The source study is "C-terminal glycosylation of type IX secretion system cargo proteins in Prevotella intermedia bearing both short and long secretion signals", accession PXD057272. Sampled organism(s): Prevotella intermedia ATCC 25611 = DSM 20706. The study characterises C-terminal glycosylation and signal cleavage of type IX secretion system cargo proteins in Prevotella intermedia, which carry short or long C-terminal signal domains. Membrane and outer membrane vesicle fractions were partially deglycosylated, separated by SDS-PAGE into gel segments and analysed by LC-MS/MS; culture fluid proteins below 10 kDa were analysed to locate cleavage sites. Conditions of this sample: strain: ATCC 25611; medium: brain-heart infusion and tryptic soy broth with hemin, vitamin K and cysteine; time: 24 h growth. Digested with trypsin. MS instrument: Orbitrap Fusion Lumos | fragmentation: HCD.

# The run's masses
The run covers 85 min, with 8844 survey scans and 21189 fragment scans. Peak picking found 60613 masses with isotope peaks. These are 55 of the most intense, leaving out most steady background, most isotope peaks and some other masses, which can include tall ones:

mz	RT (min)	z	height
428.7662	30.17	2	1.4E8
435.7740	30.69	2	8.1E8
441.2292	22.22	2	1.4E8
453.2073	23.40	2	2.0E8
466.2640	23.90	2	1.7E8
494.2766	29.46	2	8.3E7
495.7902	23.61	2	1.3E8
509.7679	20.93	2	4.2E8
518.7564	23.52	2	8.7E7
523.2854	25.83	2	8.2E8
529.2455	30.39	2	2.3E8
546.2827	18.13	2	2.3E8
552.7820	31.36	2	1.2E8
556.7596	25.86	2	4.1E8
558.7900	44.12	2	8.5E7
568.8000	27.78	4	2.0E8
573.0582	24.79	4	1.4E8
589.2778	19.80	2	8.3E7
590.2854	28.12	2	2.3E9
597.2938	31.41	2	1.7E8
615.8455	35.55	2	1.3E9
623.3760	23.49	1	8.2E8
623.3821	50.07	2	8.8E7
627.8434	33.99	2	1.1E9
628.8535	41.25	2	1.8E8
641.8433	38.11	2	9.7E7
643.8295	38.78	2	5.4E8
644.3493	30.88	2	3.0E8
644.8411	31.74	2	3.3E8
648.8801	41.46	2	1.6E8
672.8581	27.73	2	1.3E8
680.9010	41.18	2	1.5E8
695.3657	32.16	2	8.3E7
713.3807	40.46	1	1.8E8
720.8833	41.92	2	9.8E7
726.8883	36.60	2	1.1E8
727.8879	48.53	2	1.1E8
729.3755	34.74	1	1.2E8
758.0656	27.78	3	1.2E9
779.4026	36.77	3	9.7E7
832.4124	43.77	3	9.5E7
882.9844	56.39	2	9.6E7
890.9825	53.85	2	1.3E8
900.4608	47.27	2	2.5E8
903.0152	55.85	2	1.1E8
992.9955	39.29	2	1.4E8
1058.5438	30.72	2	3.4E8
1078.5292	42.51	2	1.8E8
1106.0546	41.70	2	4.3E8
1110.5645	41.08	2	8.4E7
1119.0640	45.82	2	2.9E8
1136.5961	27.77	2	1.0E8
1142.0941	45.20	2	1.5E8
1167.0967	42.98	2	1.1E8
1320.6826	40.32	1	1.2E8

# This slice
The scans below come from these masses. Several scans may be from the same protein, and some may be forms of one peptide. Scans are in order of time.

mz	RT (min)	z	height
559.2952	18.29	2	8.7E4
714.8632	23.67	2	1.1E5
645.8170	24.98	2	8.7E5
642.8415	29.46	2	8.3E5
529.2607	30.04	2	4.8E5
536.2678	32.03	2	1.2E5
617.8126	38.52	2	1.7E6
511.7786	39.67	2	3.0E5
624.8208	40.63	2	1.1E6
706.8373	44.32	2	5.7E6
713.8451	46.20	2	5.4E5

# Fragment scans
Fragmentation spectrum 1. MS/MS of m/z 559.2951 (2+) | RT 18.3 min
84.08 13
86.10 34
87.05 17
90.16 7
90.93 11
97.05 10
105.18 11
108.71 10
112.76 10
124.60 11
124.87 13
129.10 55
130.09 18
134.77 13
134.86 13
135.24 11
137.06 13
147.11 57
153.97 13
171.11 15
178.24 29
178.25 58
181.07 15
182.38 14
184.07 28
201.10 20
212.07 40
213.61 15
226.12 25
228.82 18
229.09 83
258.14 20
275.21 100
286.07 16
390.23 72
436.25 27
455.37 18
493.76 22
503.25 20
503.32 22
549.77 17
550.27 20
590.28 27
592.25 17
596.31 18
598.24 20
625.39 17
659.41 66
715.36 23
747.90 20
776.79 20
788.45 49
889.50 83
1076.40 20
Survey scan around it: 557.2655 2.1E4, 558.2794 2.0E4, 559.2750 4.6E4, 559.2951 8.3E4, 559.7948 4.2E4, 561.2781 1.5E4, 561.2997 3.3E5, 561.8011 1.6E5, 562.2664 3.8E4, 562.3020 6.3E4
Fragment annotation: 147.11: y1, 275.21: y2, 390.23: y3, 503.32: y4, 659.41: y6, 788.45: y7, 889.50: y8, 229.09: b2, 129.10: y1-H2O, 130.09: y1-NH3, 436.25: y8-H2O^2, 493.76: y9-NH3^2, 212.07: b2-NH3, 598.24: b6-NH3, 87.05: a1, 201.10: a2, 84.08: imm(K-NH3), 86.10: imm(L/I)
Sequences that fit:
* NNTEGVIDKK (confidence 0.99)
From: Peptidylprolyl isomerase (CTM46_03885, A0A2D3LLV0)

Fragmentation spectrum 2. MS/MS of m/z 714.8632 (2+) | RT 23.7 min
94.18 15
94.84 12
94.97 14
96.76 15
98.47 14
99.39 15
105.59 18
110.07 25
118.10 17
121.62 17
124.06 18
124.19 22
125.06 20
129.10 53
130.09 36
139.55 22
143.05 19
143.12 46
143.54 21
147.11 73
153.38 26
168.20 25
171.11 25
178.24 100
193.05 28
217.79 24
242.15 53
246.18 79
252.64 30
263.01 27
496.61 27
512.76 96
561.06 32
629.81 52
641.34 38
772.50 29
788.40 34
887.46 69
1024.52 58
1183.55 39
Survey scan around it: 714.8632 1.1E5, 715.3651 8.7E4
Fragment annotation: 147.11: y1, 246.18: y2, 788.40: y7, 887.46: y8, 1024.52: y9, 512.76: y9^2, 629.81: y11^2, 171.11: b2, 242.15: b3, 641.34: b6, 1183.55: b11, 129.10: y1-H2O, 130.09: y1-NH3, 143.12: a2, 110.07: imm(H)
Sequences that fit:
* GIAYHVQNQGDVK (confidence 0.99)
From: Peptidylprolyl isomerase (CTM46_03885, A0A2D3LLV0)

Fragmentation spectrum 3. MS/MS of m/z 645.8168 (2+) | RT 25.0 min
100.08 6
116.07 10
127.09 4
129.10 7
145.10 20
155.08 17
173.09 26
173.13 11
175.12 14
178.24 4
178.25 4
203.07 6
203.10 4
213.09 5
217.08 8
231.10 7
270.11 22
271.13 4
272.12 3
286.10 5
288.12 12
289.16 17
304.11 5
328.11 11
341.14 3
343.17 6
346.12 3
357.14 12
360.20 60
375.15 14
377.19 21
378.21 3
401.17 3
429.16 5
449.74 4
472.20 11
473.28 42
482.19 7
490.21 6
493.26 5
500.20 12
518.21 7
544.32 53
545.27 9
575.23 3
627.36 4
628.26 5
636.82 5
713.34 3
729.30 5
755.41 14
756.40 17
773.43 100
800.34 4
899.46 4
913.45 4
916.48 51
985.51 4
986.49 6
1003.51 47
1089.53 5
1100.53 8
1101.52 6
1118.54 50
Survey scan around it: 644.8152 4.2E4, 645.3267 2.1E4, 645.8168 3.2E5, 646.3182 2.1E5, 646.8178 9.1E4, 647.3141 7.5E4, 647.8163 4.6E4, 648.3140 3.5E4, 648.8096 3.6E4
Fragment annotation: 175.12: y1, 289.16: y2, 360.20: y3, 473.28: y4, 544.32: y5, 773.43: y7, 916.48: y8, 1003.51: y9, 1118.54: y10, 173.09: b2, 288.12: b3, 375.15: b4, 518.21: b5, 343.17: y3-NH3, 627.36: y6-H2O, 755.41: y7-H2O, 756.40: y7-NH3, 378.21: y7-H2O^2, 899.46: y8-NH3, 449.74: y8-H2O^2, 985.51: y9-H2O, 986.49: y9-NH3, 493.26: y9-H2O^2, 1100.53: y10-H2O, 1101.52: y10-NH3, 155.08: b2-H2O, 270.11: b3-H2O, 357.14: b4-H2O, 500.20: b5-H2O, 628.26: b6-H2O, 729.30: b7-H2O, 800.34: b8-H2O, 145.10: a2, 490.21: a5, 636.82: precursor-H2O^2, 203.07: int. DS, 203.10: int. SE(+14.02)-CO, 213.09: int. SE(+14.02)-H2O, 217.08: int. TD, 231.10: int. SE(+14.02), 272.12: int. E(+14.02)Q, 286.10: int. TDS-H2O, 304.11: int. TDS, 328.11: int. DSE(+14.02)-H2O, 346.12: int. DSE(+14.02)
Sequences that fit:
* ATDSE(+14.02)QTAIANR (confidence 0.90)
From: Peptidylprolyl isomerase (CTM46_03885, A0A2D3LLV0)

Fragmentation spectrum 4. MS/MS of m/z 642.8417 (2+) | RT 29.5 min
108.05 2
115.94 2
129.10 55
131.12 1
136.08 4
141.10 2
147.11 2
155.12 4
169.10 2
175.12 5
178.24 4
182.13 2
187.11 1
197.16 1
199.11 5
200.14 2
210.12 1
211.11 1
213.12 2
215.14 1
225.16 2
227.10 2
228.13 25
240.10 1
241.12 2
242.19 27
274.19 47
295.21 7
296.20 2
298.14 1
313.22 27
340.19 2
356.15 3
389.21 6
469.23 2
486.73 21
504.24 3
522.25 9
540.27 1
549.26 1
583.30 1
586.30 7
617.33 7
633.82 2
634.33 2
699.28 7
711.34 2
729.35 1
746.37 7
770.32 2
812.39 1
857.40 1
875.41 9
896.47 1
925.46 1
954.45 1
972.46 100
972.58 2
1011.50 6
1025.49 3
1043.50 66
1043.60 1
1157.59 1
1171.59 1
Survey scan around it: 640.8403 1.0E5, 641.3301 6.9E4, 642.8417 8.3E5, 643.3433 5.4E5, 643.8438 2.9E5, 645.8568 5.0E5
Fragment annotation: 175.12: y1, 274.19: y2, 389.21: y3, 504.24: y4, 617.33: y5, 746.37: y6, 875.41: y7, 972.46: y8, 486.73: y8^2, 1043.50: y9, 522.25: y9^2, 1171.59: y10, 586.30: y10^2, 242.19: b2, 313.22: b3, 896.47: b8, 1011.50: b9, 857.40: y7-H2O, 954.45: y8-H2O, 1025.49: y9-H2O, 225.16: b2-NH3, 295.21: b3-H2O, 296.20: b3-NH3, 634.33: precursor-NH3^2, 141.10: int. AP-CO, 169.10: int. AP, 199.11: int. PE-CO, 200.14: int. KA, 227.10: int. PE, 298.14: int. APE, 356.15: int. PEE, 469.23: int. PEEL, 699.28: int. PEELDD
Sequences that fit:
* LKAPEELDDVR (confidence 0.99)
From: Peptidylprolyl isomerase (CTM46_03885, A0A2D3LLV0)

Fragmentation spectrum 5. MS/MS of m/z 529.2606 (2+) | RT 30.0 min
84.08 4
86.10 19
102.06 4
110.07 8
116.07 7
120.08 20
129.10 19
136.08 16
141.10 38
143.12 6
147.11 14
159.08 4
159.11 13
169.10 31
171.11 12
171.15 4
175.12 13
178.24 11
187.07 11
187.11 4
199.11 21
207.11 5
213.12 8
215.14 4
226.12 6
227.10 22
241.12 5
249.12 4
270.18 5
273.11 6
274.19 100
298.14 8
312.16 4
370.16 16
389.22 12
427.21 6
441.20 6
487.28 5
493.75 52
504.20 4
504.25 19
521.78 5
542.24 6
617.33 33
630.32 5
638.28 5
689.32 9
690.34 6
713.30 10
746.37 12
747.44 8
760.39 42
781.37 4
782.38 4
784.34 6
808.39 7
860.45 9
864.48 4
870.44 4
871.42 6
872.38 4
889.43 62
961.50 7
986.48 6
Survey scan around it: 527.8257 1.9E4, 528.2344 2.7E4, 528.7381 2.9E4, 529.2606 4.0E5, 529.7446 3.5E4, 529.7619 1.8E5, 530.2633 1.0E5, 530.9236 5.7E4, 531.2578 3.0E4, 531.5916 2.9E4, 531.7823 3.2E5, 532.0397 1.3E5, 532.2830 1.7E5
Relative to scan 4, this peptide measures about 227.16 Da lighter. Recurring here: scan 4's y1, y2, y3, y4 and y5. Shifted by that mass: that scan's b9 to 784.34 (b7 here).
Fragment annotation: 175.12: y1, 274.19: y2, 389.22: y3, 504.25: y4, 617.33: y5, 760.39: y6, 889.43: y7, 986.48: y8, 493.75: y8^2, 169.10: b2, 298.14: b3, 441.20: b4, 784.34: b7, 871.42: y7-H2O, 141.10: a2, 199.11: int. PE-CO, 227.10: int. PE, 273.11: int. EE(+14.02), 370.16: int. PEE(+14.02), 713.30: int. PEE(+14.02)LDD, 86.10: imm(L/I), 102.06: imm(E)
Sequences that fit:
* APEE(+14.02)LDDVR (confidence 0.60)
* APE(+14.02)ELDDVR (confidence 0.30)
Positional isomers that this scan does not fully resolve.
From: Peptidylprolyl isomerase (CTM46_03885, A0A2D3LLV0)

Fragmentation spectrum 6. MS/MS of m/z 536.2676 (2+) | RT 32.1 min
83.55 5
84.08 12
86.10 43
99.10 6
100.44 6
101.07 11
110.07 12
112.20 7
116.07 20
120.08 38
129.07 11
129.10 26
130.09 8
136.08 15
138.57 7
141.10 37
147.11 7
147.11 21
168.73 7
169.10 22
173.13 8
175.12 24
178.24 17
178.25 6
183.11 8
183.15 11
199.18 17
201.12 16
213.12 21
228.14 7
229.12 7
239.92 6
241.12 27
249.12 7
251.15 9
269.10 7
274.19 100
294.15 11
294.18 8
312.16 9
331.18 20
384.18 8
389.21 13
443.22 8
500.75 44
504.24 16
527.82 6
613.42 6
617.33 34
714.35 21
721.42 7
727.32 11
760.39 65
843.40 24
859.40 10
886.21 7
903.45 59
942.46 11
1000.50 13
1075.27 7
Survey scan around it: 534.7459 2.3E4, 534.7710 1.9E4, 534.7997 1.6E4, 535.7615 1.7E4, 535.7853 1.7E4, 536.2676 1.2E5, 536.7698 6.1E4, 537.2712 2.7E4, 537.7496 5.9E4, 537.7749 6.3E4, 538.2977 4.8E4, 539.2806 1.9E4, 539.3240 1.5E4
Relative to scan 4, this peptide measures about 213.15 Da lighter. Recurring here: scan 4's y1, y2, y3, y4 and y5.
Fragment annotation: 175.12: y1, 274.19: y2, 389.21: y3, 504.24: y4, 617.33: y5, 760.39: y6, 903.45: y7, 1000.50: y8, 500.75: y8^2, 169.10: b2, 312.16: b3, 443.22: y7-H2O^2, 294.15: b3-H2O, 141.10: a2, 201.12: int. LD-CO, 213.12: int. PE(+14.02)-CO, 229.12: int. LD, 241.12: int. PE(+14.02), 384.18: int. PE(+14.02)E(+14.02), 727.32: int. PE(+14.02)E(+14.02)LDD, 86.10: imm(L/I)
Sequences that fit:
* APE(+14.02)E(+14.02)LDDVR (confidence 0.90)
From: Peptidylprolyl isomerase (CTM46_03885, A0A2D3LLV0)

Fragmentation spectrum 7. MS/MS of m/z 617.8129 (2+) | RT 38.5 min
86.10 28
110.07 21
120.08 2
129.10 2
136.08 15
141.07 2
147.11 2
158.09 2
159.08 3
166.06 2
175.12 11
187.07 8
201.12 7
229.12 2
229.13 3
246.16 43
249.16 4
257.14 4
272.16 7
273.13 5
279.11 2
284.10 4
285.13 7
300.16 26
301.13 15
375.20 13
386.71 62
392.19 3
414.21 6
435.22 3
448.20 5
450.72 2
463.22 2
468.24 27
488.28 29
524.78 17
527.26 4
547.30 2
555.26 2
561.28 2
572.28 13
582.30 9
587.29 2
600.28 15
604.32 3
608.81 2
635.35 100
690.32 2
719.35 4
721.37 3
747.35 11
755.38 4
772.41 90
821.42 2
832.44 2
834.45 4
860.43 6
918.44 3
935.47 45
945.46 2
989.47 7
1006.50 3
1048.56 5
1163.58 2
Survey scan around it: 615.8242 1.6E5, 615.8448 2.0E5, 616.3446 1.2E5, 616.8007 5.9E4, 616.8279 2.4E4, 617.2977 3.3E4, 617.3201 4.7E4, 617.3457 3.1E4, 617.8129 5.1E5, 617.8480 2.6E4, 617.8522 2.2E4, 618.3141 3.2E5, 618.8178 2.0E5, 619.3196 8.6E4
Fragment annotation: 175.12: y1, 246.16: y2, 375.20: y3, 488.28: y4, 635.35: y5, 772.41: y6, 386.71: y6^2, 935.47: y7, 468.24: y7^2, 1048.56: y8, 524.78: y8^2, 1163.58: y9, 582.30: y9^2, 187.07: b2, 300.16: b3, 463.22: b4, 600.28: b5, 747.35: b6, 860.43: b7, 989.47: b8, 158.09: y1-NH3, 229.13: y2-NH3, 755.38: y6-NH3, 918.44: y7-NH3, 159.08: a2, 272.16: a3, 435.22: a4, 572.28: a5, 719.35: a6, 832.44: a7, 608.81: precursor-H2O^2, 201.12: int. DI-CO, 229.12: int. DI, 257.14: int. HF-CO, 273.13: int. YH-CO, 285.13: int. HF, 301.13: int. YH, 414.21: int. IYH, 448.20: int. YHF, 527.26: int. HFIE, 561.28: int. IYHF, 86.10: imm(L/I), 110.07: imm(H), 120.08: imm(F), 136.08: imm(Y)
Sequences that fit:
* ADIYHFIEAR (confidence 0.99)
From: Peptidylprolyl isomerase (CTM46_03885, A0A2D3LLV0)

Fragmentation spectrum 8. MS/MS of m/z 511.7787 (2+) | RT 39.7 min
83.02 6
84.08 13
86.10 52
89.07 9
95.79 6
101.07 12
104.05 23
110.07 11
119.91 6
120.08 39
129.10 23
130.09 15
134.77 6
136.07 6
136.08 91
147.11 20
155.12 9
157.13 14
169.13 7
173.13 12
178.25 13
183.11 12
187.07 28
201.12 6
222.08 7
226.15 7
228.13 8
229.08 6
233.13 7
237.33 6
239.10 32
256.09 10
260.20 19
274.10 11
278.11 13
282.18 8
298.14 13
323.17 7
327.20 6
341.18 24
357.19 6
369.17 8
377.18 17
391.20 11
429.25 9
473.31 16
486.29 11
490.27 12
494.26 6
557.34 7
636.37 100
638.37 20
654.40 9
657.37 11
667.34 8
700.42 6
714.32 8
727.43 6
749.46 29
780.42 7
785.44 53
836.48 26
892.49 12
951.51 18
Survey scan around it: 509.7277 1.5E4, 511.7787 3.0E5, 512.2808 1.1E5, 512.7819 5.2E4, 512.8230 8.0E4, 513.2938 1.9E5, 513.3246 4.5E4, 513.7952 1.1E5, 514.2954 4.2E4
Fragment annotation: 147.11: y1, 260.20: y2, 473.31: y4, 636.37: y5, 749.46: y6, 836.48: y7, 951.51: y8, 187.07: b2, 274.10: b3, 129.10: y1-H2O, 130.09: y1-NH3, 256.09: b3-H2O, 369.17: b4-H2O, 173.13: int. SI-CO, 183.11: int. SI-H2O, 201.12: int. SI, 278.11: int. YN, 327.20: int. NVL, 377.18: int. YNV, 391.20: int. IYN, 490.27: int. IYNV, 84.08: imm(K-NH3), 86.10: imm(L/I), 136.08: imm(Y)
Sequences that fit:
* ADSIYNVLK (confidence 0.99)
From: Peptidylprolyl isomerase (CTM46_03885, A0A2D3LLV0)

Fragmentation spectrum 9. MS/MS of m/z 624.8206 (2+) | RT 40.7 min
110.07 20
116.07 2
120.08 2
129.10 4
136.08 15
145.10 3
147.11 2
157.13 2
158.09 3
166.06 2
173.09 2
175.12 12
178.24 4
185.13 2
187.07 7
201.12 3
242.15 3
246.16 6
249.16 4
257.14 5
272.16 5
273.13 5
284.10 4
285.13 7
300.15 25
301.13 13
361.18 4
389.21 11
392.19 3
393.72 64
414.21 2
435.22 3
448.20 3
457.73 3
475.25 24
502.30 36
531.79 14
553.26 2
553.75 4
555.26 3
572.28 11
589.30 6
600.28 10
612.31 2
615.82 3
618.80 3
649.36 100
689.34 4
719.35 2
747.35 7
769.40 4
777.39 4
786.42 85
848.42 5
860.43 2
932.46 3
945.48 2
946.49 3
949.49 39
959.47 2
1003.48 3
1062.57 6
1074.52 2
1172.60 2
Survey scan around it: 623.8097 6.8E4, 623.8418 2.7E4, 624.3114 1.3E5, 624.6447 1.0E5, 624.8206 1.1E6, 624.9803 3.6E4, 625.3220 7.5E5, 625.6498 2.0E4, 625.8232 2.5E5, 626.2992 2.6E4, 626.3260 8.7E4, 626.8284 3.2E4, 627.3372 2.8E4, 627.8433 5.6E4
Against scan 7, this peptide measures about 14.02 Da heavier. Recurring here: scan 7's b2, b3, b5, b6, b7, y1 and y2. Moved by the same mass: scan 7's b8 to 1003.48, y3 to 389.21, y4 to 502.30, y5 to 649.36, y6 to 786.42.
Fragment annotation: 175.12: y1, 246.16: y2, 389.21: y3, 502.30: y4, 649.36: y5, 786.42: y6, 393.72: y6^2, 949.49: y7, 475.25: y7^2, 1062.57: y8, 531.79: y8^2, 589.30: y9^2, 187.07: b2, 300.15: b3, 600.28: b5, 747.35: b6, 860.43: b7, 1003.48: b8, 1074.52: b9, 158.09: y1-NH3, 769.40: y6-NH3, 932.46: y7-NH3, 272.16: a3, 572.28: a5, 719.35: a6, 615.82: precursor-H2O^2, 257.14: int. HF-CO, 273.13: int. YH-CO, 285.13: int. HF, 301.13: int. YH, 414.21: int. IYH, 448.20: int. YHF, 110.07: imm(H), 120.08: imm(F), 136.08: imm(Y)
Sequences that fit:
* ADIYHFIE(+14.02)AR (confidence 0.90)
From: Peptidylprolyl isomerase (CTM46_03885, A0A2D3LLV0)

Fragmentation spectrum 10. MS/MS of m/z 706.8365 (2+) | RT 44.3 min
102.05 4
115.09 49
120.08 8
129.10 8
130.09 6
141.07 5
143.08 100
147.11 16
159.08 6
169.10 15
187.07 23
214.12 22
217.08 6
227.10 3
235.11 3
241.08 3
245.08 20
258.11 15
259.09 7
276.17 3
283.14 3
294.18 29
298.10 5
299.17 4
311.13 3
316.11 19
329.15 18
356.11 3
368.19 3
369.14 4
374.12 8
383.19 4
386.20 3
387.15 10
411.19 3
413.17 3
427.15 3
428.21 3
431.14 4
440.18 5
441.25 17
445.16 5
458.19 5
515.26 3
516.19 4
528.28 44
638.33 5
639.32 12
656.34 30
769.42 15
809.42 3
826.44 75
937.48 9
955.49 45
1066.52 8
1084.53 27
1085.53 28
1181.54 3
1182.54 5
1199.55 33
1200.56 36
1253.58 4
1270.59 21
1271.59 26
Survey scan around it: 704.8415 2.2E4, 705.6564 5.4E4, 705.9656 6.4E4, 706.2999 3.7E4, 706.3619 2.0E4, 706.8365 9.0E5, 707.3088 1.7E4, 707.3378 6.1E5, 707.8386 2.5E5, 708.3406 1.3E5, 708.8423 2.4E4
Fragment annotation: 147.11: y1, 294.18: y2, 441.25: y3, 528.28: y4, 656.34: y5, 769.42: y6, 826.44: y7, 955.49: y8, 1084.53: y9, 1199.55: y10, 1270.59: y11, 143.08: b2, 214.12: b3, 329.15: b4, 458.19: b5, 129.10: y1-H2O, 130.09: y1-NH3, 276.17: y2-H2O, 638.33: y5-H2O, 639.32: y5-NH3, 809.42: y7-NH3, 937.48: y8-H2O, 1066.52: y9-H2O, 1181.54: y10-H2O, 311.13: b4-H2O, 440.18: b5-H2O, 115.09: a2, 159.08: int. AD-CO, 187.07: int. AD, 217.08: int. DE-CO, 235.11: int. SF, 241.08: int. EE-H2O, 245.08: int. DE, 258.11: int. AAD, 259.09: int. EE, 298.10: int. ADE-H2O, 299.17: int. GLQ, 316.11: int. ADE, 356.11: int. DEE-H2O, 374.12: int. DEE, 386.20: int. GLQS, 387.15: int. AADE, 428.21: int. EGLQ, 431.14: int. DEEG, 445.16: int. ADEE, 102.05: imm(E), 120.08: imm(F), 1085.53: y9 M+1, 1200.56: y10 M+1, 1271.59: y11 M+1
Sequences that fit:
* AAADEEGLQSFFK (confidence 0.99)
From: Peptidylprolyl isomerase (CTM46_03885, A0A2D3LLV0)

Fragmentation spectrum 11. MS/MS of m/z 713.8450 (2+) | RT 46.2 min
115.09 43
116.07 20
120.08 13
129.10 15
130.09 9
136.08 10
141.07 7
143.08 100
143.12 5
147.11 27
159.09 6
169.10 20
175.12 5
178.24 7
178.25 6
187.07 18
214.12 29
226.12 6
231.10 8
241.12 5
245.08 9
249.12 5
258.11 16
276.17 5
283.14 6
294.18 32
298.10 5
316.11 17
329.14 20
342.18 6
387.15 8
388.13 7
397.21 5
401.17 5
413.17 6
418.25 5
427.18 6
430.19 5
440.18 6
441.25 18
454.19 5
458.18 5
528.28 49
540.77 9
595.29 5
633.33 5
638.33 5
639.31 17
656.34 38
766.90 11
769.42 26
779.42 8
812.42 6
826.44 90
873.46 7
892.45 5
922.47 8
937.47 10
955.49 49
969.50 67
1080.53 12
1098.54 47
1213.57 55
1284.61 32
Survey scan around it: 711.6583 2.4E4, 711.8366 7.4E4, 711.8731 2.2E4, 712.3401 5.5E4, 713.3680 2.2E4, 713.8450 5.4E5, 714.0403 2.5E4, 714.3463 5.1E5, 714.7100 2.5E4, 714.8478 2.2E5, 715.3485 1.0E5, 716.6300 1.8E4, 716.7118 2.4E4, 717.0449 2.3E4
Fragment annotation: 147.11: y1, 294.18: y2, 441.25: y3, 528.28: y4, 656.34: y5, 769.42: y6, 969.50: y8, 1098.54: y9, 1213.57: y10, 1284.61: y11, 143.08: b2, 214.12: b3, 329.14: b4, 458.18: b5, 129.10: y1-H2O, 130.09: y1-NH3, 276.17: y2-H2O, 638.33: y5-H2O, 639.31: y5-NH3, 1080.53: y9-H2O, 540.77: y9-H2O^2, 440.18: b5-H2O, 115.09: a2, 430.19: a5, 187.07: int. AD, 245.08: int. DE, 258.11: int. AAD, 298.10: int. ADE-H2O, 316.11: int. ADE, 387.15: int. AADE, 120.08: imm(F)
Sequences that fit:
* AAADEEALQSFFK (confidence 0.99)
From: a variant or close relative of Peptidylprolyl isomerase (CTM46_03885, A0A2D3LLV0)

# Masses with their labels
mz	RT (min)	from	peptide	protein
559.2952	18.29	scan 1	NNTEGVIDKK	Peptidylprolyl isomerase (A0A2D3LLV0)
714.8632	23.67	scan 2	GIAYHVQNQGDVK	Peptidylprolyl isomerase (A0A2D3LLV0)
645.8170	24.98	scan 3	ATDSE(+14.02)QTAIANR	Peptidylprolyl isomerase (A0A2D3LLV0)
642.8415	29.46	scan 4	LKAPEELDDVR	Peptidylprolyl isomerase (A0A2D3LLV0)
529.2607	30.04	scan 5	APEE(+14.02)LDDVR (site uncertain)	Peptidylprolyl isomerase (A0A2D3LLV0)
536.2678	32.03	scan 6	APE(+14.02)E(+14.02)LDDVR	Peptidylprolyl isomerase (A0A2D3LLV0)
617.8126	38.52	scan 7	ADIYHFIEAR	Peptidylprolyl isomerase (A0A2D3LLV0)
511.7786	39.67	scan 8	ADSIYNVLK	Peptidylprolyl isomerase (A0A2D3LLV0)
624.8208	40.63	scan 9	ADIYHFIE(+14.02)AR	Peptidylprolyl isomerase (A0A2D3LLV0)
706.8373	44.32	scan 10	AAADEEGLQSFFK	Peptidylprolyl isomerase (A0A2D3LLV0)
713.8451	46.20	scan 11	AAADEEALQSFFK	a variant or close relative of Peptidylprolyl isomerase (A0A2D3LLV0)

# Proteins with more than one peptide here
- Scans 1, 2, 3, 4, 5, 6, 7, 8, 9, 10 and 11: 9 peptides of Peptidylprolyl isomerase (CTM46_03885, A0A2D3LLV0) or of its close relatives.